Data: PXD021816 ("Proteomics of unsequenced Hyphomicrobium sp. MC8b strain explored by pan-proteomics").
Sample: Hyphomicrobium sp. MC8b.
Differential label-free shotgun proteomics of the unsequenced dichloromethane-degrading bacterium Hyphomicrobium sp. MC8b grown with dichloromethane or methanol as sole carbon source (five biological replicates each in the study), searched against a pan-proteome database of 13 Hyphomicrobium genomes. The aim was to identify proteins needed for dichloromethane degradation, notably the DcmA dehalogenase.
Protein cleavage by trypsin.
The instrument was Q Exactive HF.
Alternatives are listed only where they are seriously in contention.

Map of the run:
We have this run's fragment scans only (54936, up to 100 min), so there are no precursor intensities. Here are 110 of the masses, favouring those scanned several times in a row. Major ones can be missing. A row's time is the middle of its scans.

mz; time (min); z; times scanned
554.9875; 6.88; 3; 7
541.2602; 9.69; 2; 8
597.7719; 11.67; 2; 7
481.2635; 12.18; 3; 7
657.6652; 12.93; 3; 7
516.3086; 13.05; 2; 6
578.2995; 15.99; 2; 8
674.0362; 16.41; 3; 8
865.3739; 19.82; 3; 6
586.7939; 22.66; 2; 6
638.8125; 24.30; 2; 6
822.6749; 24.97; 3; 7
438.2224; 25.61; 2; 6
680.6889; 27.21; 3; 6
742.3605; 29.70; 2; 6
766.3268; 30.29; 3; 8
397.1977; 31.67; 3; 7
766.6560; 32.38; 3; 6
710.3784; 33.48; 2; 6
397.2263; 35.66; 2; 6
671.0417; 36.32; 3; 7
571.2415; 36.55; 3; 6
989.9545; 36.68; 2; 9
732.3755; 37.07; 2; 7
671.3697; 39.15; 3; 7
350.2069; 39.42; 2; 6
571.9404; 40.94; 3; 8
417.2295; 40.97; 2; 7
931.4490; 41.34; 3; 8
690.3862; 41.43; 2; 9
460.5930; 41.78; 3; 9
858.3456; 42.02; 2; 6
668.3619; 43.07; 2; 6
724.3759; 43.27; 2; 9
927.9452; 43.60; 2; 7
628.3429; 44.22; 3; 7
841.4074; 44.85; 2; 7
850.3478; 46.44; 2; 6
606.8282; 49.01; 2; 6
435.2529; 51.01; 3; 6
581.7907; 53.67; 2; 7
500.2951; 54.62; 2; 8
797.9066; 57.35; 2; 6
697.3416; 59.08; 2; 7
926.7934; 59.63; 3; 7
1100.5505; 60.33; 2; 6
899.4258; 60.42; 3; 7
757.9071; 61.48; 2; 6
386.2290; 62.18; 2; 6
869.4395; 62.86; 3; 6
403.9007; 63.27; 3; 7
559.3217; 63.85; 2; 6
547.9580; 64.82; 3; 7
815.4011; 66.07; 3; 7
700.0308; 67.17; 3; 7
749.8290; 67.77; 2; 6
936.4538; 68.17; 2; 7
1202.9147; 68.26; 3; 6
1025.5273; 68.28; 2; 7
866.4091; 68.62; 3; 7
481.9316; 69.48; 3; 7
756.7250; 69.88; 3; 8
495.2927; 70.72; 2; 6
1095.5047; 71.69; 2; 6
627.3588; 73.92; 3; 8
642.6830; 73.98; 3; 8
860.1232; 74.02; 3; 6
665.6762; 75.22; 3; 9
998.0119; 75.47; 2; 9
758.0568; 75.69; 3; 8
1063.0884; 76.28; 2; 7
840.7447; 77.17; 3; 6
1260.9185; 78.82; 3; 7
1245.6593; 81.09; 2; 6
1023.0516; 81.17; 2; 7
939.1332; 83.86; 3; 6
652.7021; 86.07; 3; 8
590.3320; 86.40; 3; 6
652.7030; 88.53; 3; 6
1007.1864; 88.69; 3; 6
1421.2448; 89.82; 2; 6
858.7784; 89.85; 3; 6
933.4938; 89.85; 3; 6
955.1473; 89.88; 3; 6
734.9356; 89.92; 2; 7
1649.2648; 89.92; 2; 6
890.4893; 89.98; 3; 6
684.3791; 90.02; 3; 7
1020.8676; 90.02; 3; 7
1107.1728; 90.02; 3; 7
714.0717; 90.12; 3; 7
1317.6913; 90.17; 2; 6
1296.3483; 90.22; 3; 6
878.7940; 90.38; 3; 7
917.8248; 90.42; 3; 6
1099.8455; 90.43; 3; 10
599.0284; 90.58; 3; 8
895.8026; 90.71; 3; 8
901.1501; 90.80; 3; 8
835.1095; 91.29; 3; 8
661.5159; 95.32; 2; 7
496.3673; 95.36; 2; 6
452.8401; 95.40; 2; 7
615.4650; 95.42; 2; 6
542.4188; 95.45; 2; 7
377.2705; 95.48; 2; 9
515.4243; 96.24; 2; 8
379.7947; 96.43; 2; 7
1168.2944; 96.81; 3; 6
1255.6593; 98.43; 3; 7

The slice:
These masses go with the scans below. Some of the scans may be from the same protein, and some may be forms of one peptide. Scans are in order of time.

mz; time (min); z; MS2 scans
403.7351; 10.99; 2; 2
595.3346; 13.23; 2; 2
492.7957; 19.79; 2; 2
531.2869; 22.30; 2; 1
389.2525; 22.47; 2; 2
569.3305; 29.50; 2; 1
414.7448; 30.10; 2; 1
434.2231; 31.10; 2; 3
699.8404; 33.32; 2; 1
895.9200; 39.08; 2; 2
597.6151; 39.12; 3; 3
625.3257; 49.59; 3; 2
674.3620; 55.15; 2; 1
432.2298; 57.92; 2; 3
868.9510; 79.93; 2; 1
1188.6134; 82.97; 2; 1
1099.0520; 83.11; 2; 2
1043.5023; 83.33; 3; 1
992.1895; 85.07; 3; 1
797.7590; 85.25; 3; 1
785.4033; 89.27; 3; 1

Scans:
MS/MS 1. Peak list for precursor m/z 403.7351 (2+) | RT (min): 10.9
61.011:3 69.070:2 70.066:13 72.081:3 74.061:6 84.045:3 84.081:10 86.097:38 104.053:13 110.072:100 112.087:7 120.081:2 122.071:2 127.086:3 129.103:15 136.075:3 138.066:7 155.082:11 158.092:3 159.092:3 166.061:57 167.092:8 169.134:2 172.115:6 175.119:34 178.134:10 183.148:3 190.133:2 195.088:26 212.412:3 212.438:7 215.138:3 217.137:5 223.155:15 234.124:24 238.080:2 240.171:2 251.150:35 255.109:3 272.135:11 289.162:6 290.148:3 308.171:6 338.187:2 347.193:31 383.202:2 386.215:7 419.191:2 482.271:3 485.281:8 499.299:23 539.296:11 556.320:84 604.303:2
Shortlist:
1. IHGPINR | 85%
Source protein: Glucans biosynthesis protein (SAMN04488557_3724, A0A1I7NV53, Hyphomicrobium facile)
Assignments:
61.011 3 ?
69.070 2 ?
70.066 13 P immonium
72.081 3 ?
74.061 6 ?
84.045 3 ?
84.081 10 ?
86.097 38 L/I immonium
104.053 13 ?
110.072 100 H immonium
112.087 7 R-NH3 immonium
120.081 2 ?
122.071 2 ?
127.086 3 internal GP-CO
129.103 15 ?
136.075 3 ?
138.066 7 ?
155.082 11 internal GP
158.092 3 y1-NH3
159.092 3 ?
166.061 57 ?
167.092 8 internal HG-CO
169.134 2 ?
172.115 6 ?
175.119 34 y1
178.134 10 ?
183.148 3 ?
190.133 2 ?
195.088 26 internal HG
212.412 3 ?
212.438 7 ?
215.138 3 ?
217.137 5 ?
223.155 15 a2
234.124 24 ?
238.080 2 ?
240.171 2 ?
251.150 35 b2
255.109 3 ?
272.135 11 y2-NH3
289.162 6 y2
290.148 3 ?
308.171 6 b3
338.187 2 ?
347.193 31 y6++
383.202 2 ?
386.215 7 ?
419.191 2 ?
482.271 3 y4-NH3
485.281 8 ?
499.299 23 y4
539.296 11 y5-NH3
556.320 84 y5
604.303 2 ?

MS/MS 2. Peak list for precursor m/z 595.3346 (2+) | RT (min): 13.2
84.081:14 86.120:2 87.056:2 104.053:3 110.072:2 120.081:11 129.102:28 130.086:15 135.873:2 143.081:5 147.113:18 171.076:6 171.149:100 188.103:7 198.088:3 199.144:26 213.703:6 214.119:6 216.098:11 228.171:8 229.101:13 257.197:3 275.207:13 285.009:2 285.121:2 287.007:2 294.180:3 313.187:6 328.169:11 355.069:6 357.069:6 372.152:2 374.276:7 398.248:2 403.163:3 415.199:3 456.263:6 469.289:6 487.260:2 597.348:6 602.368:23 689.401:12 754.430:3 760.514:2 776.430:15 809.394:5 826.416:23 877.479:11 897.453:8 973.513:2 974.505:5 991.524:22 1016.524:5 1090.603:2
Shortlist:
1. VVNTASPM[+15.9949]VKK | 98%
Source protein: NADH-quinone oxidoreductase (SAMN04488557_2061, A0A1I7NG55, Hyphomicrobium facile)
Assignments:
84.081 14 K-NH3 immonium
86.120 2 ?
87.056 2 N immonium
104.053 3 M immonium
110.072 2 ?
120.081 11 ?
129.102 28 y1-H2O
130.086 15 y1-NH3
135.873 2 ?
143.081 5 ?
147.113 18 y1
171.076 6 ?
171.149 100 a2
188.103 7 internal NT-CO
198.088 3 internal NT-H2O
199.144 26 b2
213.703 6 ?
214.119 6 internal VN
216.098 11 internal NT
228.171 8 internal VK
229.101 13 ?
257.197 3 y2-H2O
275.207 13 y2
285.009 2 ?
285.121 2 ?
287.007 2 ?
294.180 3 ?
313.187 6 b3
328.169 11 ?
355.069 6 ?
357.069 6 ?
372.152 2 ?
374.276 7 y3
398.248 2 ?
403.163 3 internal ASPM[+15.9949]
415.199 3 ?
456.263 6 ?
469.289 6 ?
487.260 2 y9-H2O++
597.348 6 ?
602.368 23 ?
689.401 12 ?
754.430 3 ?
760.514 2 ?
776.430 15 y7
809.394 5 ?
826.416 23 ?
877.479 11 y8
897.453 8 b9-H2O
973.513 2 y9-H2O
974.505 5 y9-NH3
991.524 22 y9
1016.524 5 ?
1090.603 2 ?

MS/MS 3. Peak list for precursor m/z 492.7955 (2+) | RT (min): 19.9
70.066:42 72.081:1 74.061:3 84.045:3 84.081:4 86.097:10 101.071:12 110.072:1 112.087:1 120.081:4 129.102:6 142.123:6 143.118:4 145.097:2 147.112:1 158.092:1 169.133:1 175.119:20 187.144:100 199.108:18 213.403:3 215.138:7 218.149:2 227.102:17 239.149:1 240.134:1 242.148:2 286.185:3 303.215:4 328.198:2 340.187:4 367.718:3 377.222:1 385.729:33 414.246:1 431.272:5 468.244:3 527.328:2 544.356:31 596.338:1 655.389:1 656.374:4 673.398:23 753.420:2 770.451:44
Shortlist:
1. TIPELQKR | 99%
Source protein: Inosine-5'-monophosphate dehydrogenase (guaB, A0A1I7NJT1, Hyphomicrobium facile)
Assignments:
70.066 42 P immonium
72.081 1 ?
74.061 3 a1
84.045 3 E-H2O immonium
84.081 4 K-NH3 immonium
86.097 10 L/I immonium
101.071 12 Q immonium
110.072 1 ?
112.087 1 R-NH3 immonium
120.081 4 ?
129.102 6 ?
142.123 6 ?
143.118 4 ?
145.097 2 ?
147.112 1 ?
158.092 1 y1-NH3
169.133 1 ?
175.119 20 y1
187.144 100 a2
199.108 18 internal PE-CO
213.403 3 ?
215.138 7 b2
218.149 2 ?
227.102 17 internal PE
239.149 1 ?
240.134 1 ?
242.148 2 internal LQ
286.185 3 y2-NH3
303.215 4 y2
328.198 2 y5-H2O++
340.187 4 internal IPE
367.718 3 ?
377.222 1 ?
385.729 33 y6++
414.246 1 y3-NH3
431.272 5 y3
468.244 3 internal PELQ
527.328 2 y4-NH3
544.356 31 y4
596.338 1 internal PELQK
655.389 1 y5-H2O
656.374 4 y5-NH3
673.398 23 y5
753.420 2 y6-NH3
770.451 44 y6

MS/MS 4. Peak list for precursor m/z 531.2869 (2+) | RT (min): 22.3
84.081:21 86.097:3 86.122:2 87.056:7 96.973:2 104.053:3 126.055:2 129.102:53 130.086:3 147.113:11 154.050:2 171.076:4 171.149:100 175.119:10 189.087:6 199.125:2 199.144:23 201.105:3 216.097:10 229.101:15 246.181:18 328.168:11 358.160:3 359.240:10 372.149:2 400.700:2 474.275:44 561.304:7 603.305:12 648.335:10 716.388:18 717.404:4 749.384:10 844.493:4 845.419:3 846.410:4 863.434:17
Relative to scan 2, the neutral mass is about 128.10 Da lighter. Shared peaks include scan 2's b2 and y1. Moved by the same mass: scan 2's y3 to 246.181 (y2 here), y7 to 648.335 (y6 here), y8 to 749.384 (y7 here), y9 to 863.434 (y8 here).
Shortlist:
1. VVNTASPM[+15.9949]VK | 90%
Source protein: NADH-quinone oxidoreductase (SAMN04488557_2061, A0A1I7NG55, Hyphomicrobium facile)
Assignments:
84.081 21 K-NH3 immonium
86.097 3 ?
86.122 2 ?
87.056 7 N immonium
96.973 2 ?
104.053 3 M immonium
126.055 2 ?
129.102 53 y1-H2O
130.086 3 y1-NH3
147.113 11 y1
154.050 2 ?
171.076 4 ?
171.149 100 a2
175.119 10 ?
189.087 6 ?
199.125 2 ?
199.144 23 b2
201.105 3 ?
216.097 10 internal NT
229.101 15 ?
246.181 18 y2
328.168 11 ?
358.160 3 ?
359.240 10 ?
372.149 2 ?
400.700 2 ?
474.275 44 ?
561.304 7 ?
603.305 12 ?
648.335 10 y6
716.388 18 ?
717.404 4 ?
749.384 10 y7
844.493 4 ?
845.419 3 y8-H2O
846.410 4 y8-NH3
863.434 17 y8

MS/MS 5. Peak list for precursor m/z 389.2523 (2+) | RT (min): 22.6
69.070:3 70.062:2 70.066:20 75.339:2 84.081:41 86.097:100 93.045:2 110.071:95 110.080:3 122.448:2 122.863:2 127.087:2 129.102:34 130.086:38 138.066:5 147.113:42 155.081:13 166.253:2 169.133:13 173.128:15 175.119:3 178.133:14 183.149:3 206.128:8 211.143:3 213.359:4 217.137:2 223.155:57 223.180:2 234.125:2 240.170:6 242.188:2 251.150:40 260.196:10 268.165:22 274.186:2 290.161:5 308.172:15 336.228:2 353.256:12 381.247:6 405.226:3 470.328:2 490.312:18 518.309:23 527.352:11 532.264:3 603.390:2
Shortlist:
1. HIGPLIK | 98%
Source protein: NADH-quinone oxidoreductase (SAMN04488557_2061, A0A1I7NG55, Hyphomicrobium facile)
Assignments:
69.070 3 ?
70.062 2 ?
70.066 20 P immonium
75.339 2 ?
84.081 41 K-NH3 immonium
86.097 100 L/I immonium
93.045 2 ?
110.071 95 H immonium
110.080 3 ?
122.448 2 ?
122.863 2 ?
127.087 2 internal GP-CO
129.102 34 y1-H2O
130.086 38 y1-NH3
138.066 5 ?
147.113 42 y1
155.081 13 internal GP
166.253 2 ?
169.133 13 ?
173.128 15 ?
175.119 3 ?
178.133 14 ?
183.149 3 internal PL-CO
206.128 8 ?
211.143 3 internal PL
213.359 4 ?
217.137 2 ?
223.155 57 a2
223.180 2 ?
234.125 2 ?
240.170 6 ?
242.188 2 y2-H2O
251.150 40 b2
260.196 10 y2
268.165 22 internal IGP
274.186 2 ?
290.161 5 b3-H2O
308.172 15 b3
336.228 2 ?
353.256 12 ?
381.247 6 internal IGPL
405.226 3 b4
470.328 2 y4
490.312 18 a5
518.309 23 b5
527.352 11 y5
532.264 3 ?
603.390 2 ?

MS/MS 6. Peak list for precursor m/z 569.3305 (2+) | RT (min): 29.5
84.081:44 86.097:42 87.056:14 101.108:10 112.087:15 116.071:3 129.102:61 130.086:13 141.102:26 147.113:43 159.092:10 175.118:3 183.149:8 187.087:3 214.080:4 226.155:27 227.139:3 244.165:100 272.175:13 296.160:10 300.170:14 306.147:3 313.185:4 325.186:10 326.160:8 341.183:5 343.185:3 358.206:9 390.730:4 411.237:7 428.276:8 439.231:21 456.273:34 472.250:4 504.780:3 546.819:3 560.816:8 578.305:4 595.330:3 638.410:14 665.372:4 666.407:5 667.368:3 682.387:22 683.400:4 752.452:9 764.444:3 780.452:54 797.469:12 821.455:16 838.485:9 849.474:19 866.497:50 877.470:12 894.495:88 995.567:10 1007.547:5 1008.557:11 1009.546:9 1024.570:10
Shortlist:
1. LWRPLNNPK | 99%
Source protein: Glucans biosynthesis protein (SAMN04488557_3724, A0A1I7NV53, Hyphomicrobium facile)
Assignments:
84.081 44 K-NH3 immonium
86.097 42 L/I immonium
87.056 14 N immonium
101.108 10 K immonium
112.087 15 R-NH3 immonium
116.071 3 ?
129.102 61 y1-H2O
130.086 13 y1-NH3
141.102 26 ?
147.113 43 y1
159.092 10 W immonium
175.118 3 ?
183.149 8 ?
187.087 3 ?
214.080 4 ?
226.155 27 y2-H2O
227.139 3 y2-NH3
244.165 100 y2
272.175 13 a2
296.160 10 ?
300.170 14 b2
306.147 3 ?
313.185 4 ?
325.186 10 internal PLN
326.160 8 ?
341.183 5 y3-NH3
343.185 3 internal WR
358.206 9 y3
390.730 4 b6++
411.237 7 y7-NH3++
428.276 8 a3
439.231 21 b7-NH3++
456.273 34 b3
472.250 4 y4
504.780 3 ?
546.819 3 ?
560.816 8 precursor-NH3++
578.305 4 ?
595.330 3 ?
638.410 14 a5
665.372 4 ?
666.407 5 b5
667.368 3 ?
682.387 22 y6
683.400 4 ?
752.452 9 a6
764.444 3 ?
780.452 54 b6
797.469 12 ?
821.455 16 y7-NH3
838.485 9 y7
849.474 19 ?
866.497 50 a7
877.470 12 b7-NH3
894.495 88 b7
995.567 10 ?
1007.547 5 y8-NH3
1008.557 11 ?
1009.546 9 ?
1024.570 10 y8

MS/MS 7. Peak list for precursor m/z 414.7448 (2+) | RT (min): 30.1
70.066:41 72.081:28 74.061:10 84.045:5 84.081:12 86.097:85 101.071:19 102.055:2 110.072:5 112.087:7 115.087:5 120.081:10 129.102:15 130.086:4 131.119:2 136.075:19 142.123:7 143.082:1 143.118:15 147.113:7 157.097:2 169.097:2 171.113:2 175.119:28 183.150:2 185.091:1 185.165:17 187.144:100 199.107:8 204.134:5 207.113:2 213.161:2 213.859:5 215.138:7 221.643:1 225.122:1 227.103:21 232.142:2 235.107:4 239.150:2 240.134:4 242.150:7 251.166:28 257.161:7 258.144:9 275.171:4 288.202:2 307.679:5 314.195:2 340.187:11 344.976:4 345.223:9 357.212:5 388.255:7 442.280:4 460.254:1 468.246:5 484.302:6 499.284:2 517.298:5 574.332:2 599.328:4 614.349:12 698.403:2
Relative to scan 3, the neutral mass is about 156.10 Da lighter. Shared peaks include scan 3's b2. Shifted by that mass: that scan's y2 to 147.113 (y1 here), y3 to 275.171 (y2 here), y4 to 388.255 (y3 here), y5 to 517.298 (y4 here), y6 to 614.349 (y5 here).
Shortlist:
1. TIPELQK | 98%
Source protein: Inosine-5'-monophosphate dehydrogenase (guaB, A0A1I7NJT1, Hyphomicrobium facile)
Assignments:
70.066 41 P immonium
72.081 28 ?
74.061 10 a1
84.045 5 E-H2O immonium
84.081 12 K-NH3 immonium
86.097 85 L/I immonium
101.071 19 Q immonium
102.055 2 E immonium
110.072 5 ?
112.087 7 ?
115.087 5 ?
120.081 10 ?
129.102 15 y1-H2O
130.086 4 y1-NH3
131.119 2 ?
136.075 19 ?
142.123 7 ?
143.082 1 ?
143.118 15 ?
147.113 7 y1
157.097 2 ?
169.097 2 ?
171.113 2 ?
175.119 28 ?
183.150 2 ?
185.091 1 ?
185.165 17 ?
187.144 100 a2
199.107 8 internal PE-CO
204.134 5 ?
207.113 2 ?
213.161 2 ?
213.859 5 ?
215.138 7 b2
221.643 1 ?
225.122 1 ?
227.103 21 internal PE
232.142 2 ?
235.107 4 ?
239.150 2 ?
240.134 4 ?
242.150 7 internal LQ
251.166 28 ?
257.161 7 y2-H2O
258.144 9 y2-NH3
275.171 4 y2
288.202 2 ?
307.679 5 y5++
314.195 2 ?
340.187 11 internal IPE
344.976 4 ?
345.223 9 ?
357.212 5 ?
388.255 7 y3
442.280 4 ?
460.254 1 ?
468.246 5 internal PELQ
484.302 6 ?
499.284 2 y4-H2O
517.298 5 y4
574.332 2 ?
599.328 4 ?
614.349 12 y5
698.403 2 ?

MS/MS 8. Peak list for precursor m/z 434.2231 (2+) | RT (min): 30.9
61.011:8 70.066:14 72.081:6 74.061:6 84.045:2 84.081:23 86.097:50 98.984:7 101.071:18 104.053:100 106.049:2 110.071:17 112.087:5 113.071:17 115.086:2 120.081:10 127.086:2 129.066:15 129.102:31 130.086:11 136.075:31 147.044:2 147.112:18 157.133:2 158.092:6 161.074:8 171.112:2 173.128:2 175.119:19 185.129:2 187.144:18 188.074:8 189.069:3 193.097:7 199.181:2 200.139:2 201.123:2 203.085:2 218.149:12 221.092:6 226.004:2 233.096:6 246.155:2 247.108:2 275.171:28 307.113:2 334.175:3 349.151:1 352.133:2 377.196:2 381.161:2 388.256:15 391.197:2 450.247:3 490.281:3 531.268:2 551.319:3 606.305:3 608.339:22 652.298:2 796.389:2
Shortlist:
1. AGMGYLGAK | 99%
Source protein: Inosine-5'-monophosphate dehydrogenase (guaB, A0A1I7NJT1, Hyphomicrobium facile)
Assignments:
61.011 8 ?
70.066 14 ?
72.081 6 ?
74.061 6 ?
84.045 2 ?
84.081 23 K-NH3 immonium
86.097 50 L/I immonium
98.984 7 ?
101.071 18 a2
104.053 100 M immonium
106.049 2 ?
110.071 17 ?
112.087 5 ?
113.071 17 ?
115.086 2 ?
120.081 10 ?
127.086 2 ?
129.066 15 b2
129.102 31 y1-H2O
130.086 11 y1-NH3
136.075 31 Y immonium
147.044 2 ?
147.112 18 y1
157.133 2 ?
158.092 6 ?
161.074 8 internal GM-CO
171.112 2 internal LG
173.128 2 ?
175.119 19 ?
185.129 2 ?
187.144 18 ?
188.074 8 ?
189.069 3 internal GM
193.097 7 internal GY-CO
199.181 2 ?
200.139 2 y2-H2O
201.123 2 y2-NH3
203.085 2 ?
218.149 12 y2
221.092 6 internal GY
226.004 2 ?
233.096 6 ?
246.155 2 ?
247.108 2 ?
275.171 28 y3
307.113 2 ?
334.175 3 internal GYL
349.151 1 ?
352.133 2 internal MGY
377.196 2 ?
381.161 2 ?
388.256 15 y4
391.197 2 internal GYLG
450.247 3 ?
490.281 3 ?
531.268 2 ?
551.319 3 y5
606.305 3 ?
608.339 22 y6
652.298 2 ?
796.389 2 ?

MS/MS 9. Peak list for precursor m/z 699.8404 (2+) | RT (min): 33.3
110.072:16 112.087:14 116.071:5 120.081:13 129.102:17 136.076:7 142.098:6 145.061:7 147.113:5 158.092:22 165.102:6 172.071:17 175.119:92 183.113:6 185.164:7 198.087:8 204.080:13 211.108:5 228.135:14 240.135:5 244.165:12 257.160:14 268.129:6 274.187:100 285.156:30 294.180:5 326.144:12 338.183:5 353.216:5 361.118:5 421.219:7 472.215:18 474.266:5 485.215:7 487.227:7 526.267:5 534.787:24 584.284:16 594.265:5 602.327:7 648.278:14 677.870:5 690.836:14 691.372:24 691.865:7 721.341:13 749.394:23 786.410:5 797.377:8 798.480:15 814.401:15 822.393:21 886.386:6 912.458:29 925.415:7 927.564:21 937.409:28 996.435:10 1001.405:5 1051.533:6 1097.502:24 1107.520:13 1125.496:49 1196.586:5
Shortlist:
1. GSADRYFQAEVR | 99%
Source protein: Inosine-5'-monophosphate dehydrogenase (guaB, A0A1I7NJT1, Hyphomicrobium facile)
Assignments:
110.072 16 ?
112.087 14 R-NH3 immonium
116.071 5 ?
120.081 13 F immonium
129.102 17 ?
136.076 7 Y immonium
142.098 6 ?
145.061 7 b2
147.113 5 ?
158.092 22 y1-NH3
165.102 6 ?
172.071 17 ?
175.119 92 y1
183.113 6 ?
185.164 7 ?
198.087 8 b3-H2O
204.080 13 ?
211.108 5 ?
228.135 14 ?
240.135 5 ?
244.165 12 ?
257.160 14 y2-NH3
268.129 6 ?
274.187 100 y2
285.156 30 ?
294.180 5 ?
326.144 12 ?
338.183 5 ?
353.216 5 ?
361.118 5 ?
421.219 7 ?
472.215 18 ?
474.266 5 y4
485.215 7 ?
487.227 7 b5
526.267 5 y8-NH3++
534.787 24 y8++
584.284 16 ?
594.265 5 ?
602.327 7 y5
648.278 14 ?
677.870 5 ?
690.836 14 precursor-H2O++
691.372 24 ?
691.865 7 ?
721.341 13 ?
749.394 23 y6
786.410 5 ?
797.377 8 ?
798.480 15 ?
814.401 15 ?
822.393 21 ?
886.386 6 ?
912.458 29 y7
925.415 7 b8
927.564 21 ?
937.409 28 ?
996.435 10 ?
1001.405 5 ?
1051.533 6 y8-NH3
1097.502 24 a10
1107.520 13 ?
1125.496 49 b10
1196.586 5 ?

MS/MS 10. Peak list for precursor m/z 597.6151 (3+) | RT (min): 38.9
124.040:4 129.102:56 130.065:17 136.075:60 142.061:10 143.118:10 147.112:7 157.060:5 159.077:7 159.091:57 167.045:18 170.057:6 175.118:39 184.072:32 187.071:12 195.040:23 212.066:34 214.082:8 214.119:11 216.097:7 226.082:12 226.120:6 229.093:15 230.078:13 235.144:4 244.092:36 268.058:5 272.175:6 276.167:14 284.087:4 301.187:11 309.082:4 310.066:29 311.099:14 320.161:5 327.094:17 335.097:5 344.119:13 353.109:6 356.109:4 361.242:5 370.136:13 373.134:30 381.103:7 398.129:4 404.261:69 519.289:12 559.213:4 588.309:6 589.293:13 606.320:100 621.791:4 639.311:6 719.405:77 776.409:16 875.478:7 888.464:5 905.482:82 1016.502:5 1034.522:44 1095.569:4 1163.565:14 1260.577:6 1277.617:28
Shortlist:
1. NNDAVNEEWISDKTR | 99%
Source protein: NADH-quinone oxidoreductase (SAMN04488557_2061, A0A1I7NG55, Hyphomicrobium facile)
Assignments:
124.040 4 ?
129.102 56 ?
130.065 17 ?
136.075 60 ?
142.061 10 ?
143.118 10 ?
147.112 7 ?
157.060 5 ?
159.077 7 internal DA-CO
159.091 57 W immonium
167.045 18 ?
170.057 6 ?
175.118 39 y1
184.072 32 ?
187.071 12 internal DA
195.040 23 ?
212.066 34 b2-NH3
214.082 8 ?
214.119 11 internal VN
216.097 7 internal NE-CO
226.082 12 internal NE-H2O
226.120 6 ?
229.093 15 b2
230.078 13 internal ND
235.144 4 ?
244.092 36 internal NE
268.058 5 ?
272.175 6 ?
276.167 14 y2
284.087 4 ?
301.187 11 ?
309.082 4 ?
310.066 29 ?
311.099 14 ?
320.161 5 ?
327.094 17 b3-NH3
335.097 5 ?
344.119 13 b3
353.109 6 ?
356.109 4 ?
361.242 5 ?
370.136 13 ?
373.134 30 internal NEE
381.103 7 ?
398.129 4 b4-NH3
404.261 69 y3
519.289 12 y4
559.213 4 internal NEEW
588.309 6 y5-H2O
589.293 13 y5-NH3
606.320 100 y5
621.791 4 ?
639.311 6 y10++
719.405 77 y6
776.409 16 ?
875.478 7 ?
888.464 5 y7-NH3
905.482 82 y7
1016.502 5 ?
1034.522 44 y8
1095.569 4 ?
1163.565 14 y9
1260.577 6 y10-NH3
1277.617 28 y10
Probably co-isolated: VGYVDQATTLK [z=2] - y1 (147.112); b3 (320.161); y3 (361.242); y7 (776.409); y8 (875.478); y10 (1095.569)

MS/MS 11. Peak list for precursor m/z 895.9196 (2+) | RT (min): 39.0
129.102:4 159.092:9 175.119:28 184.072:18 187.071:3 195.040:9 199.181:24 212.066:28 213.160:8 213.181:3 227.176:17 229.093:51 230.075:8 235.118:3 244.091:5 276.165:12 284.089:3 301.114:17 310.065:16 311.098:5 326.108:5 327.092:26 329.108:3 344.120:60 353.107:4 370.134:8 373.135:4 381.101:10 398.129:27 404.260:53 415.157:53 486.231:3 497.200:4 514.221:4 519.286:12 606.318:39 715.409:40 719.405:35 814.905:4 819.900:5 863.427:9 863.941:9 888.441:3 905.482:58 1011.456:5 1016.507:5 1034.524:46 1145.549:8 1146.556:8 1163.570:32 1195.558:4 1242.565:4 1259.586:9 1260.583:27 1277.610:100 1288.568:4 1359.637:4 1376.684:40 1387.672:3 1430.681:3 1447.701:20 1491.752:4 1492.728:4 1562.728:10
The same neutral mass as scan 10, at another charge and at about the same time. The peaks in common include scan 10's y3, y4, y5, y6, y7, y8, y9 and y10.
Shortlist:
1. NNDAVNEEWISDKTR | 99%
Source protein: NADH-quinone oxidoreductase (SAMN04488557_2061, A0A1I7NG55, Hyphomicrobium facile)
Assignments:
129.102 4 ?
159.092 9 W immonium
175.119 28 y1
184.072 18 ?
187.071 3 internal DA
195.040 9 ?
199.181 24 ?
212.066 28 b2-NH3
213.160 8 ?
213.181 3 ?
227.176 17 ?
229.093 51 b2
230.075 8 internal ND
235.118 3 ?
244.091 5 internal NE
276.165 12 y2
284.089 3 ?
301.114 17 internal NDA
310.065 16 ?
311.098 5 ?
326.108 5 b3-H2O
327.092 26 b3-NH3
329.108 3 ?
344.120 60 b3
353.107 4 ?
370.134 8 ?
373.135 4 internal NEE
381.101 10 ?
398.129 27 b4-NH3
404.260 53 y3
415.157 53 b4
486.231 3 a5
497.200 4 b5-NH3
514.221 4 b5
519.286 12 y4
606.318 39 y5
715.409 40 ?
719.405 35 y6
814.905 4 ?
819.900 5 ?
863.427 9 ?
863.941 9 ?
888.441 3 ?
905.482 58 y7
1011.456 5 ?
1016.507 5 y8-H2O
1034.524 46 y8
1145.549 8 y9-H2O
1146.556 8 y9-NH3
1163.570 32 y9
1195.558 4 ?
1242.565 4 ?
1259.586 9 y10-H2O
1260.583 27 y10-NH3
1277.610 100 y10
1288.568 4 ?
1359.637 4 y11-NH3
1376.684 40 y11
1387.672 3 ?
1430.681 3 y12-NH3
1447.701 20 y12
1491.752 4 ?
1492.728 4 ?
1562.728 10 y13

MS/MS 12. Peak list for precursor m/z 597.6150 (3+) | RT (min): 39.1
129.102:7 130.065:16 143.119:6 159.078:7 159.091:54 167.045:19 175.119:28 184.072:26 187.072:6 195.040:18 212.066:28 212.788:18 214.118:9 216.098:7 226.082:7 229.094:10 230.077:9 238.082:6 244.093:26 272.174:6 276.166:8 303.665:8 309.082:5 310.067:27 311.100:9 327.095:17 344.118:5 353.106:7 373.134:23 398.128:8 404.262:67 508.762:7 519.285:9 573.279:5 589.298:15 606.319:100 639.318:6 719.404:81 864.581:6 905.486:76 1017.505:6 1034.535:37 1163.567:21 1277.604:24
The same precursor as scan 10 and at about the same time. Shared peaks include scan 10's y4, y5, y6, y7, y8, y9, y10 and y10++.
Shortlist:
1. NNDAVNEEWISDKTR | 99%
Source protein: NADH-quinone oxidoreductase (SAMN04488557_2061, A0A1I7NG55, Hyphomicrobium facile)
Assignments:
129.102 7 ?
130.065 16 ?
143.119 6 ?
159.078 7 internal DA-CO
159.091 54 W immonium
167.045 19 ?
175.119 28 y1
184.072 26 ?
187.072 6 internal DA
195.040 18 ?
212.066 28 b2-NH3
212.788 18 ?
214.118 9 internal VN
216.098 7 internal NE-CO
226.082 7 internal NE-H2O
229.094 10 b2
230.077 9 internal ND
238.082 6 ?
244.093 26 internal NE
272.174 6 ?
276.166 8 y2
303.665 8 y5++
309.082 5 ?
310.067 27 ?
311.100 9 ?
327.095 17 b3-NH3
344.118 5 b3
353.106 7 ?
373.134 23 internal NEE
398.128 8 b4-NH3
404.262 67 y3
508.762 7 y8-H2O++
519.285 9 y4
573.279 5 y9-H2O++
589.298 15 y5-NH3
606.319 100 y5
639.318 6 y10++
719.404 81 y6
864.581 6 ?
905.486 76 y7
1017.505 6 y8-NH3
1034.535 37 y8
1163.567 21 y9
1277.604 24 y10

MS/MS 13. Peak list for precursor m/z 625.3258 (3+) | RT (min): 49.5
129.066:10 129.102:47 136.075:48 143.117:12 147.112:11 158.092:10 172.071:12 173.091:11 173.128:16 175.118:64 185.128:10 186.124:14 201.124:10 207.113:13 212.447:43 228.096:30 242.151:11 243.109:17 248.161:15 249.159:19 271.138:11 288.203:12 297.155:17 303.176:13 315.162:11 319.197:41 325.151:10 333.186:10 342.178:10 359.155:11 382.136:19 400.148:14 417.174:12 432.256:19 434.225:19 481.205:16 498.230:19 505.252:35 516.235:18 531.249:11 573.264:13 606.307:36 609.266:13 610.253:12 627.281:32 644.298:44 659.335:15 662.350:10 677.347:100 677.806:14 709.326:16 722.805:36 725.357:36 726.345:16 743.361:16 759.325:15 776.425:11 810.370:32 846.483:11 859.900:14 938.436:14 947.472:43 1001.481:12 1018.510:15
Shortlist:
1. QSNSVQVIAGNVATADATK | 99%
Source protein: Inosine-5'-monophosphate dehydrogenase (guaB, A0A1I7NJT1, Hyphomicrobium facile)
Assignments:
129.066 10 ?
129.102 47 y1-H2O
136.075 48 ?
143.117 12 ?
147.112 11 y1
158.092 10 ?
172.071 12 ?
173.091 11 ?
173.128 16 ?
175.118 64 ?
185.128 10 ?
186.124 14 ?
201.124 10 ?
207.113 13 ?
212.447 43 ?
228.096 30 ?
242.151 11 internal IAG
243.109 17 internal AGN
248.161 15 y2
249.159 19 ?
271.138 11 internal GNV
288.203 12 ?
297.155 17 ?
303.176 13 ?
315.162 11 ?
319.197 41 y3
325.151 10 ?
333.186 10 ?
342.178 10 internal AGNV
359.155 11 internal ATAD
382.136 19 ?
400.148 14 b4-NH3
417.174 12 b4
432.256 19 ?
434.225 19 y4
481.205 16 ?
498.230 19 b5-H2O
505.252 35 ?
516.235 18 b5
531.249 11 ?
573.264 13 ?
606.307 36 y6
609.266 13 ?
610.253 12 ?
627.281 32 b6-NH3
644.298 44 b6
659.335 15 y7-H2O
662.350 10 ?
677.347 100 y7
677.806 14 ?
709.326 16 ?
722.805 36 ?
725.357 36 b7-H2O
726.345 16 b7-NH3
743.361 16 b7
759.325 15 ?
776.425 11 y8
810.370 32 ?
846.483 11 ?
859.900 14 ?
938.436 14 ?
947.472 43 y10
1001.481 12 y11-NH3
1018.510 15 y11

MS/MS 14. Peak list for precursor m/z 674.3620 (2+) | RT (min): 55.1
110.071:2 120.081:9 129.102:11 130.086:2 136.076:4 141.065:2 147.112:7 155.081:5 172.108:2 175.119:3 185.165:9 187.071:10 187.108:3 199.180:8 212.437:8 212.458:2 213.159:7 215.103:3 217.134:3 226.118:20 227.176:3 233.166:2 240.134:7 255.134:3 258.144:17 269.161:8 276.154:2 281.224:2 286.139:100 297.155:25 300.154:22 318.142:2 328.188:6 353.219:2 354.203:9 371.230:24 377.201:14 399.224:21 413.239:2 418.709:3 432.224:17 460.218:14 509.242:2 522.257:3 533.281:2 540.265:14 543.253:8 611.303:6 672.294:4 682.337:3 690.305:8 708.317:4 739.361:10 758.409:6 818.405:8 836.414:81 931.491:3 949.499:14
Shortlist:
1. ADVILPGAAYTEK | 99%
Source protein: NADH-quinone oxidoreductase (SAMN04488557_2061, A0A1I7NG55, Hyphomicrobium facile)
Assignments:
110.071 2 ?
120.081 9 ?
129.102 11 y1-H2O
130.086 2 y1-NH3
136.076 4 Y immonium
141.065 2 ?
147.112 7 y1
155.081 5 internal PG
172.108 2 ?
175.119 3 ?
185.165 9 internal VI-CO
187.071 10 b2
187.108 3 internal DV-CO
199.180 8 internal IL-CO
212.437 8 ?
212.458 2 ?
213.159 7 internal VI
215.103 3 internal DV
217.134 3 ?
226.118 20 internal PGA
227.176 3 internal IL
233.166 2 ?
240.134 7 ?
255.134 3 ?
258.144 17 a3
269.161 8 ?
276.154 2 y2
281.224 2 ?
286.139 100 b3
297.155 25 internal PGAA
300.154 22 ?
318.142 2 ?
328.188 6 internal DVI
353.219 2 ?
354.203 9 ?
371.230 24 a4
377.201 14 y3
399.224 21 b4
413.239 2 ?
418.709 3 y8++
432.224 17 ?
460.218 14 internal PGAAY
509.242 2 ?
522.257 3 y4-H2O
533.281 2 ?
540.265 14 y4
543.253 8 ?
611.303 6 y5
672.294 4 ?
682.337 3 y6
690.305 8 ?
708.317 4 ?
739.361 10 y7
758.409 6 ?
818.405 8 y8-H2O
836.414 81 y8
931.491 3 y9-H2O
949.499 14 y9

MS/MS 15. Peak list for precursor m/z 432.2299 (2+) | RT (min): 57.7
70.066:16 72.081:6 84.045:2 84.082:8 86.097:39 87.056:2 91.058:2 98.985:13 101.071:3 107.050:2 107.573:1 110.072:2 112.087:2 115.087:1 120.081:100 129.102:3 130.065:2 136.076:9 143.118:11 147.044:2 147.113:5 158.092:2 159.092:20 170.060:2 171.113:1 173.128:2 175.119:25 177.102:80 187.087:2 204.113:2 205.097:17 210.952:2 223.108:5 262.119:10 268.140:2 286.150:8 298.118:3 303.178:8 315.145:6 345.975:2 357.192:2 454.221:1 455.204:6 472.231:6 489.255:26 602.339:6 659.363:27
Shortlist:
1. GFGLWQR | 99%
Source protein: Glucans biosynthesis protein (SAMN04488557_3724, A0A1I7NV53, Hyphomicrobium facile)
Assignments:
70.066 16 ?
72.081 6 ?
84.045 2 Q-NH3 immonium
84.082 8 ?
86.097 39 L/I immonium
87.056 2 ?
91.058 2 ?
98.985 13 ?
101.071 3 Q immonium
107.050 2 ?
107.573 1 ?
110.072 2 ?
112.087 2 R-NH3 immonium
115.087 1 ?
120.081 100 F immonium
129.102 3 ?
130.065 2 ?
136.076 9 ?
143.118 11 internal GL-CO
147.044 2 ?
147.113 5 ?
158.092 2 y1-NH3
159.092 20 W immonium
170.060 2 ?
171.113 1 internal GL
173.128 2 ?
175.119 25 y1
177.102 80 a2
187.087 2 b2-H2O
204.113 2 ?
205.097 17 b2
210.952 2 ?
223.108 5 ?
262.119 10 b3
268.140 2 ?
286.150 8 y2-NH3
298.118 3 ?
303.178 8 y2
315.145 6 internal WQ
345.975 2 ?
357.192 2 b4-H2O
454.221 1 ?
455.204 6 ?
472.231 6 y3-NH3
489.255 26 y3
602.339 6 y4
659.363 27 y5

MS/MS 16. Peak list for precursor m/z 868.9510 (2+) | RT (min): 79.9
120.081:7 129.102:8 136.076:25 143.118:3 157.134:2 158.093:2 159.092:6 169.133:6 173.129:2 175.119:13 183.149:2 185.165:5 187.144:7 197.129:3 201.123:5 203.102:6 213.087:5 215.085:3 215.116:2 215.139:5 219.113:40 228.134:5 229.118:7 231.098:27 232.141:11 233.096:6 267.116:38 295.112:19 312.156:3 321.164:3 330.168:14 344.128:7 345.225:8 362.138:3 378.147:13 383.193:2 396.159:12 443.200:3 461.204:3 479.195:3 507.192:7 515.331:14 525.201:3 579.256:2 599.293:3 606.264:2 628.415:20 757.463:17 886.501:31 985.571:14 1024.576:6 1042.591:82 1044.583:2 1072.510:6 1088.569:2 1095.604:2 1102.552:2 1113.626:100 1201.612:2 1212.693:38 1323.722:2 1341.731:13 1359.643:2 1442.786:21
Shortlist:
1. YMTEVAGVEELGLIGR | 99%
Source protein: NADH-quinone oxidoreductase (SAMN04488557_2061, A0A1I7NG55, Hyphomicrobium facile)
Assignments:
120.081 7 ?
129.102 8 ?
136.076 25 Y immonium
143.118 3 ?
157.134 2 ?
158.093 2 y1-NH3
159.092 6 ?
169.133 6 ?
173.129 2 ?
175.119 13 y1
183.149 2 ?
185.165 5 ?
187.144 7 ?
197.129 3 ?
201.123 5 internal EV-CO
203.102 6 internal TE-CO
213.087 5 internal TE-H2O
215.085 3 internal MT-H2O
215.116 2 y2-NH3
215.139 5 ?
219.113 40 ?
228.134 5 internal VAG
229.118 7 internal EV
231.098 27 internal TE
232.141 11 y2
233.096 6 internal MT
267.116 38 a2
295.112 19 b2
312.156 3 internal TEV-H2O
321.164 3 ?
330.168 14 internal TEV
344.128 7 internal MTE-H2O
345.225 8 y3
362.138 3 internal MTE
378.147 13 b3-H2O
383.193 2 ?
396.159 12 b3
443.200 3 ?
461.204 3 internal MTEV
479.195 3 ?
507.192 7 b4-H2O
515.331 14 y5
525.201 3 b4
579.256 2 ?
599.293 3 ?
606.264 2 b5-H2O
628.415 20 y6
757.463 17 y7
886.501 31 y8
985.571 14 y9
1024.576 6 y10-H2O
1042.591 82 y10
1044.583 2 ?
1072.510 6 ?
1088.569 2 ?
1095.604 2 ?
1102.552 2 ?
1113.626 100 y11
1201.612 2 ?
1212.693 38 y12
1323.722 2 y13-H2O
1341.731 13 y13
1359.643 2 ?
1442.786 21 y14

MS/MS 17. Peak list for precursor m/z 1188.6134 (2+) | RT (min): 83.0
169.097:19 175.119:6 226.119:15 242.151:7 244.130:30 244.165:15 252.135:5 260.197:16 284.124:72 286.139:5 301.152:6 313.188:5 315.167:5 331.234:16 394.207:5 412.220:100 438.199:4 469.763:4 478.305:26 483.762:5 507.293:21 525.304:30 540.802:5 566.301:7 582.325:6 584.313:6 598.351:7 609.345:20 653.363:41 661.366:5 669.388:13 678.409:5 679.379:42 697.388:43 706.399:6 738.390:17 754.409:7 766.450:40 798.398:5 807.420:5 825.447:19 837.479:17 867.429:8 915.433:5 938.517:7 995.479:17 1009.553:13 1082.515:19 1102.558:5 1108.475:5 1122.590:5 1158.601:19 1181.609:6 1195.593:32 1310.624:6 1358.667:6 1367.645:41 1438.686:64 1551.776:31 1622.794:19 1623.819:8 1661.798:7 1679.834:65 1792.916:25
Shortlist: none found

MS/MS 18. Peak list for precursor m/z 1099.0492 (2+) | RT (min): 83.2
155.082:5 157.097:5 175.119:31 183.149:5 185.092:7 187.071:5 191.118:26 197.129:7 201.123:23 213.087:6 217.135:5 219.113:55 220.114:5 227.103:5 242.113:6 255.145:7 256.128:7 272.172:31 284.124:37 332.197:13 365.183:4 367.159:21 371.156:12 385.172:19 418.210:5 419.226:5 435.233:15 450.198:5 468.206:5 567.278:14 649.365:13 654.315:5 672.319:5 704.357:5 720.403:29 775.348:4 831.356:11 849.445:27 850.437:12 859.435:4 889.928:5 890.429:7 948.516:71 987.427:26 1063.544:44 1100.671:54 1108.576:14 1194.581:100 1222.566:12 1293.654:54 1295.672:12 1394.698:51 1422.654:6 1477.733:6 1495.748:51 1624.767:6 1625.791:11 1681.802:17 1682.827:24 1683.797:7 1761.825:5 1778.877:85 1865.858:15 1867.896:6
Shortlist:
1. FAIAP[+15.9949]GETTVMDVEATLYPR | 99%
Source protein: Glucans biosynthesis protein (SAMN04488557_3724, A0A1I7NV53, Hyphomicrobium facile)
Assignments:
155.082 5 ?
157.097 5 internal AP[+15.9949]-CO
175.119 31 y1
183.149 5 ?
185.092 7 internal AP[+15.9949]
187.071 5 internal GE
191.118 26 a2
197.129 7 ?
201.123 23 internal TV
213.087 6 ?
217.135 5 ?
219.113 55 b2
220.114 5 b2 isotope
227.103 5 ?
242.113 6 internal AP[+15.9949]G
255.145 7 y2-NH3
256.128 7 ?
272.172 31 y2
284.124 37 ?
332.197 13 b3
365.183 4 ?
367.159 21 ?
371.156 12 internal AP[+15.9949]GE
385.172 19 ?
418.210 5 y3-NH3
419.226 5 ?
435.233 15 y3
450.198 5 ?
468.206 5 ?
567.278 14 ?
649.365 13 y5
654.315 5 ?
672.319 5 ?
704.357 5 ?
720.403 29 y6
775.348 4 ?
831.356 11 ?
849.445 27 y7
850.437 12 ?
859.435 4 ?
889.928 5 ?
890.429 7 ?
948.516 71 y8
987.427 26 ?
1063.544 44 y9
1100.671 54 ?
1108.576 14 ?
1194.581 100 y10
1222.566 12 ?
1293.654 54 y11
1295.672 12 ?
1394.698 51 y12
1422.654 6 ?
1477.733 6 y13-H2O
1495.748 51 y13
1624.767 6 y14
1625.791 11 ?
1681.802 17 y15
1682.827 24 ?
1683.797 7 ?
1761.825 5 ?
1778.877 85 ?
1865.858 15 ?
1867.896 6 ?

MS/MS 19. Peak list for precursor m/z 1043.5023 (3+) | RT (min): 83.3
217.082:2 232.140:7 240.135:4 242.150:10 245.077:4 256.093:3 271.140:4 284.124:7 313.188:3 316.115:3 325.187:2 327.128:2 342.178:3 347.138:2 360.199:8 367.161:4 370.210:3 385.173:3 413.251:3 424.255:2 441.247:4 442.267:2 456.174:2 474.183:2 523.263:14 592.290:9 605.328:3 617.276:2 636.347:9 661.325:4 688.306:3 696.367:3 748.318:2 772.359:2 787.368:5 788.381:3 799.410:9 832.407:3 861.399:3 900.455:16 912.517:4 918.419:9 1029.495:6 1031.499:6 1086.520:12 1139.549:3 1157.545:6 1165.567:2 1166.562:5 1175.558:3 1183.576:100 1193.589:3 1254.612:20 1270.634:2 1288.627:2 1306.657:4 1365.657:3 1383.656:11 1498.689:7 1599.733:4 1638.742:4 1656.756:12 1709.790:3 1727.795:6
Shortlist:
1. AIAAGASC[+57.0215]VMIGSLLGGTDEAPGETYLYQGR | 90%
Source protein: Inosine-5'-monophosphate dehydrogenase (guaB, A0A1I7NJT1, Hyphomicrobium facile)
Assignments:
217.082 2 internal TD
232.140 7 y2
240.135 4 ?
242.150 10 ?
245.077 4 internal DE
256.093 3 ?
271.140 4 internal AAGA
284.124 7 internal PGE
313.188 3 internal IAAG
316.115 3 internal DEA
325.187 2 ?
327.128 2 ?
342.178 3 ?
347.138 2 internal SC[+57.0215]V
360.199 8 y3
367.161 4 ?
370.210 3 ?
385.173 3 internal PGET
413.251 3 ?
424.255 2 ?
441.247 4 ?
442.267 2 ?
456.174 2 ?
474.183 2 ?
523.263 14 y4
592.290 9 y10++
605.328 3 ?
617.276 2 ?
636.347 9 y5
661.325 4 ?
688.306 3 ?
696.367 3 ?
748.318 2 ?
772.359 2 ?
787.368 5 ?
788.381 3 ?
799.410 9 y6
832.407 3 ?
861.399 3 ?
900.455 16 y7
912.517 4 ?
918.419 9 ?
1029.495 6 y8
1031.499 6 ?
1086.520 12 y9
1139.549 3 ?
1157.545 6 ?
1165.567 2 y10-H2O
1166.562 5 ?
1175.558 3 ?
1183.576 100 y10
1193.589 3 ?
1254.612 20 y11
1270.634 2 ?
1288.627 2 ?
1306.657 4 ?
1365.657 3 ?
1383.656 11 y12
1498.689 7 y13
1599.733 4 y14
1638.742 4 y15-H2O
1656.756 12 y15
1709.790 3 ?
1727.795 6 ?

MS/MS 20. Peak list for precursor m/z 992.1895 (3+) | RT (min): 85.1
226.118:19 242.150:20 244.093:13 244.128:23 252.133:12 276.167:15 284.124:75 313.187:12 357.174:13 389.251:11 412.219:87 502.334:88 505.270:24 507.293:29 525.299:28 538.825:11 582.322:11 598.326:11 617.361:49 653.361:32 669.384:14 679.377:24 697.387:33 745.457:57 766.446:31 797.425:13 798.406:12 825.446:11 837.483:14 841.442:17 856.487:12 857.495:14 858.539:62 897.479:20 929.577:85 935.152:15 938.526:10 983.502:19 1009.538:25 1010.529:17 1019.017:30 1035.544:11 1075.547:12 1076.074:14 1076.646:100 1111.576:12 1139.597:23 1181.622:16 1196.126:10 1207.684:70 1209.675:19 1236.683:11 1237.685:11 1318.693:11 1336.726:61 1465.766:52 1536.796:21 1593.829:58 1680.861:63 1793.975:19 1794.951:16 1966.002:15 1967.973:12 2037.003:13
Shortlist:
1. AAP[+15.9949]AEKIGAIAGDLAGAEEM[+15.9949]FALKDLLTR | 70%
Source protein: NADH-quinone oxidoreductase (SAMN04488557_2061, A0A1I7NG55, Hyphomicrobium facile), if the peptide is right
Assignments:
226.118 19 ?
242.150 20 internal IGA
244.093 13 internal AGD
244.128 23 internal KD
252.133 12 ?
276.167 15 y2
284.124 75 ?
313.187 12 internal GAIA
357.174 13 internal IAGD
389.251 11 y3
412.219 87 ?
502.334 88 y4
505.270 24 ?
507.293 29 ?
525.299 28 ?
538.825 11 y9++
582.322 11 ?
598.326 11 ?
617.361 49 y5
653.361 32 ?
669.384 14 ?
679.377 24 b7-H2O
697.387 33 b7
745.457 57 y6
766.446 31 ?
797.425 13 ?
798.406 12 ?
825.446 11 b9
837.483 14 ?
841.442 17 ?
856.487 12 ?
857.495 14 ?
858.539 62 y7
897.479 20 y16++
929.577 85 y8
935.152 15 ?
938.526 10 b10
983.502 19 y18++
1009.538 25 ?
1010.529 17 ?
1019.017 30 y19++
1035.544 11 ?
1075.547 12 ?
1076.074 14 ?
1076.646 100 y9
1111.576 12 ?
1139.597 23 y22++
1181.622 16 b13
1196.126 10 y23++
1207.684 70 ?
1209.675 19 ?
1236.683 11 ?
1237.685 11 ?
1318.693 11 ?
1336.726 61 ?
1465.766 52 ?
1536.796 21 ?
1593.829 58 ?
1680.861 63 y15
1793.975 19 ?
1794.951 16 ?
1966.002 15 y18
1967.973 12 ?
2037.003 13 ?

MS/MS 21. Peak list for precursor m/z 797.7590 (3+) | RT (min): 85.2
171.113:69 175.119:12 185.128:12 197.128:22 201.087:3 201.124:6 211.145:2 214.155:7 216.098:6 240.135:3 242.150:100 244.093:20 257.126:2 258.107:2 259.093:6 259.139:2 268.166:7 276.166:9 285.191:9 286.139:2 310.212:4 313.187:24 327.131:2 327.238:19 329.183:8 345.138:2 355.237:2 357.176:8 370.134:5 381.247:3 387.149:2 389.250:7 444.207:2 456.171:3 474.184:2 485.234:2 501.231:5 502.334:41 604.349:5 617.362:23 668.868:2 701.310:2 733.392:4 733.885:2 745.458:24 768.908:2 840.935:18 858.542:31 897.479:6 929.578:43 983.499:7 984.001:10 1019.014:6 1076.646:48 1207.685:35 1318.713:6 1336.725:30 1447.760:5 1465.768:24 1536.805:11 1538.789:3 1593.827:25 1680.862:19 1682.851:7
Shortlist:
1. IGAIAGDLAGAEEM[+15.9949]FALKDLLTR | 99%
Source protein: NADH-quinone oxidoreductase (SAMN04488557_2061, A0A1I7NG55, Hyphomicrobium facile)
Assignments:
171.113 69 b2
175.119 12 y1
185.128 12 internal AI
197.128 22 ?
201.087 3 internal AE
201.124 6 ?
211.145 2 ?
214.155 7 a3
216.098 6 ?
240.135 3 ?
242.150 100 b3
244.093 20 internal AGD
257.126 2 ?
258.107 2 internal GAE
259.093 6 internal EE
259.139 2 y2-NH3
268.166 7 ?
276.166 9 y2
285.191 9 ?
286.139 2 internal GDL
310.212 4 ?
313.187 24 internal GAIA
327.131 2 ?
327.238 19 a4
329.183 8 ?
345.138 2 ?
355.237 2 b4
357.176 8 internal IAGD
370.134 5 ?
381.247 3 ?
387.149 2 internal GAEE
389.250 7 y3
444.207 2 ?
456.171 3 ?
474.184 2 ?
485.234 2 ?
501.231 5 ?
502.334 41 y4
604.349 5 ?
617.362 23 y5
668.868 2 ?
701.310 2 ?
733.392 4 ?
733.885 2 ?
745.458 24 y6
768.908 2 ?
840.935 18 y15++
858.542 31 y7
897.479 6 y16++
929.578 43 y8
983.499 7 y18++
984.001 10 y18++ isotope
1019.014 6 y19++
1076.646 48 y9
1207.685 35 ?
1318.713 6 ?
1336.725 30 ?
1447.760 5 ?
1465.768 24 ?
1536.805 11 ?
1538.789 3 ?
1593.827 25 ?
1680.862 19 y15
1682.851 7 ?

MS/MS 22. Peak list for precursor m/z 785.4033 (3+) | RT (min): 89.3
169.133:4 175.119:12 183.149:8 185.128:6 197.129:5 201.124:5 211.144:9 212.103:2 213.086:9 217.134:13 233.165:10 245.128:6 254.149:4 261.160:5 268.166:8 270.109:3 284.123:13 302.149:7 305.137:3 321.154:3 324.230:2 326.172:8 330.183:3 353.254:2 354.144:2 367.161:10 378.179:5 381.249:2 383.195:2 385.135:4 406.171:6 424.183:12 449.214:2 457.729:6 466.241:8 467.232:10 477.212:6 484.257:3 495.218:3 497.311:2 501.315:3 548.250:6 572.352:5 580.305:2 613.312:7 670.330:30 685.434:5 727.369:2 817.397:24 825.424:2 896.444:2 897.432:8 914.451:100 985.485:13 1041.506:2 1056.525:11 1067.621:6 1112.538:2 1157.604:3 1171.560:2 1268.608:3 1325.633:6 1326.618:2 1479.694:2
Shortlist:
1. LFSFGPLIGPGPDAAPFGFSGFR | 99%
Source protein: Glucans biosynthesis protein (SAMN04488557_3724, A0A1I7NV53, Hyphomicrobium facile)
Assignments:
169.133 4 ?
175.119 12 y1
183.149 8 internal PL-CO
185.128 6 ?
197.129 5 ?
201.124 5 ?
211.144 9 internal PL
212.103 2 internal GPG
213.086 9 internal PD
217.134 13 internal PF-CO
233.165 10 a2
245.128 6 internal PF
254.149 4 ?
261.160 5 b2
268.166 8 internal GPL
270.109 3 internal GPD
284.123 13 internal PDA
302.149 7 internal FGP
305.137 3 ?
321.154 3 ?
324.230 2 internal PLI
326.172 8 ?
330.183 3 b3-H2O
353.254 2 ?
354.144 2 ?
367.161 10 internal PGPD
378.179 5 ?
381.249 2 internal GPLI
383.195 2 ?
385.135 4 ?
406.171 6 ?
424.183 12 ?
449.214 2 y4-NH3
457.729 6 y8++
466.241 8 y4
467.232 10 ?
477.212 6 ?
484.257 3 ?
495.218 3 ?
497.311 2 ?
501.315 3 ?
548.250 6 ?
572.352 5 ?
580.305 2 ?
613.312 7 y5
670.330 30 y6
685.434 5 ?
727.369 2 ?
817.397 24 y7
825.424 2 ?
896.444 2 y8-H2O
897.432 8 y8-NH3
914.451 100 y8
985.485 13 y9
1041.506 2 ?
1056.525 11 y10
1067.621 6 ?
1112.538 2 y22-NH3++
1157.604 3 ?
1171.560 2 y11
1268.608 3 y12
1325.633 6 y13
1326.618 2 ?
1479.694 2 y15

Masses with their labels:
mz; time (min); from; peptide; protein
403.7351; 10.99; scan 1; IHGPINR; Glucans biosynthesis protein (A0A1I7NV53)
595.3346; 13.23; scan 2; VVNTASPM[+15.9949]VKK; NADH-quinone oxidoreductase (A0A1I7NG55)
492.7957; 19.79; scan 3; TIPELQKR; guaB
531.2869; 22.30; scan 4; VVNTASPM[+15.9949]VK; NADH-quinone oxidoreductase (A0A1I7NG55)
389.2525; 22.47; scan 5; HIGPLIK; NADH-quinone oxidoreductase (A0A1I7NG55)
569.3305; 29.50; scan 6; LWRPLNNPK; Glucans biosynthesis protein (A0A1I7NV53)
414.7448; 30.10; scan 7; TIPELQK; guaB
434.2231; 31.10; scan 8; AGMGYLGAK; guaB
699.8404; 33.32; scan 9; GSADRYFQAEVR; guaB
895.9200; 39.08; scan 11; NNDAVNEEWISDKTR; NADH-quinone oxidoreductase (A0A1I7NG55)
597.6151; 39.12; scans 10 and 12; NNDAVNEEWISDKTR; NADH-quinone oxidoreductase (A0A1I7NG55)
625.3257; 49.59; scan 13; QSNSVQVIAGNVATADATK; guaB
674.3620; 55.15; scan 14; ADVILPGAAYTEK; NADH-quinone oxidoreductase (A0A1I7NG55)
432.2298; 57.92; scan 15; GFGLWQR; Glucans biosynthesis protein (A0A1I7NV53)
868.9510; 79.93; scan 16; YMTEVAGVEELGLIGR; NADH-quinone oxidoreductase (A0A1I7NG55)
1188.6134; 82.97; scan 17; no label; -
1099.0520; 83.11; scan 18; FAIAP[+15.9949]GETTVMDVEATLYPR; Glucans biosynthesis protein (A0A1I7NV53)
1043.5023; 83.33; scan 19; AIAAGASC[+57.0215]VMIGSLLGGTDEAPGETYLYQGR; guaB
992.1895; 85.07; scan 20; AAP[+15.9949]AEKIGAIAGDLAGAEEM[+15.9949]FALKDLLTR (uncertain); NADH-quinone oxidoreductase (A0A1I7NG55), if the peptide is right
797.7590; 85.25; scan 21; IGAIAGDLAGAEEM[+15.9949]FALKDLLTR; NADH-quinone oxidoreductase (A0A1I7NG55)
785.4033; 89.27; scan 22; LFSFGPLIGPGPDAAPFGFSGFR; Glucans biosynthesis protein (A0A1I7NV53)

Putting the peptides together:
- Scans 1, 6, 15, 18 and 22: 5 peptides of Glucans biosynthesis protein (SAMN04488557_3724, A0A1I7NV53, Hyphomicrobium facile). These scans cover residues 164-193, 272-291, 339-347 and 361-367 of its 547 residues.
- Scans 2, 4, 5, 10, 11, 12, 14, 16 and 21: 7 peptides of NADH-quinone oxidoreductase (SAMN04488557_2061, A0A1I7NG55, Hyphomicrobium facile). These scans cover residues 80-90, 143-149, 164-179, 256-270, 316-338 and 558-570 of its 698 residues. Scan 20 may belong here too.
- Scans 3, 7, 8, 9, 13 and 19: 6 peptides of Inosine-5'-monophosphate dehydrogenase (guaB, A0A1I7NJT1, Hyphomicrobium facile). These scans cover residues 281-299, 364-394, 411-422 and 455-471 of its 504 residues.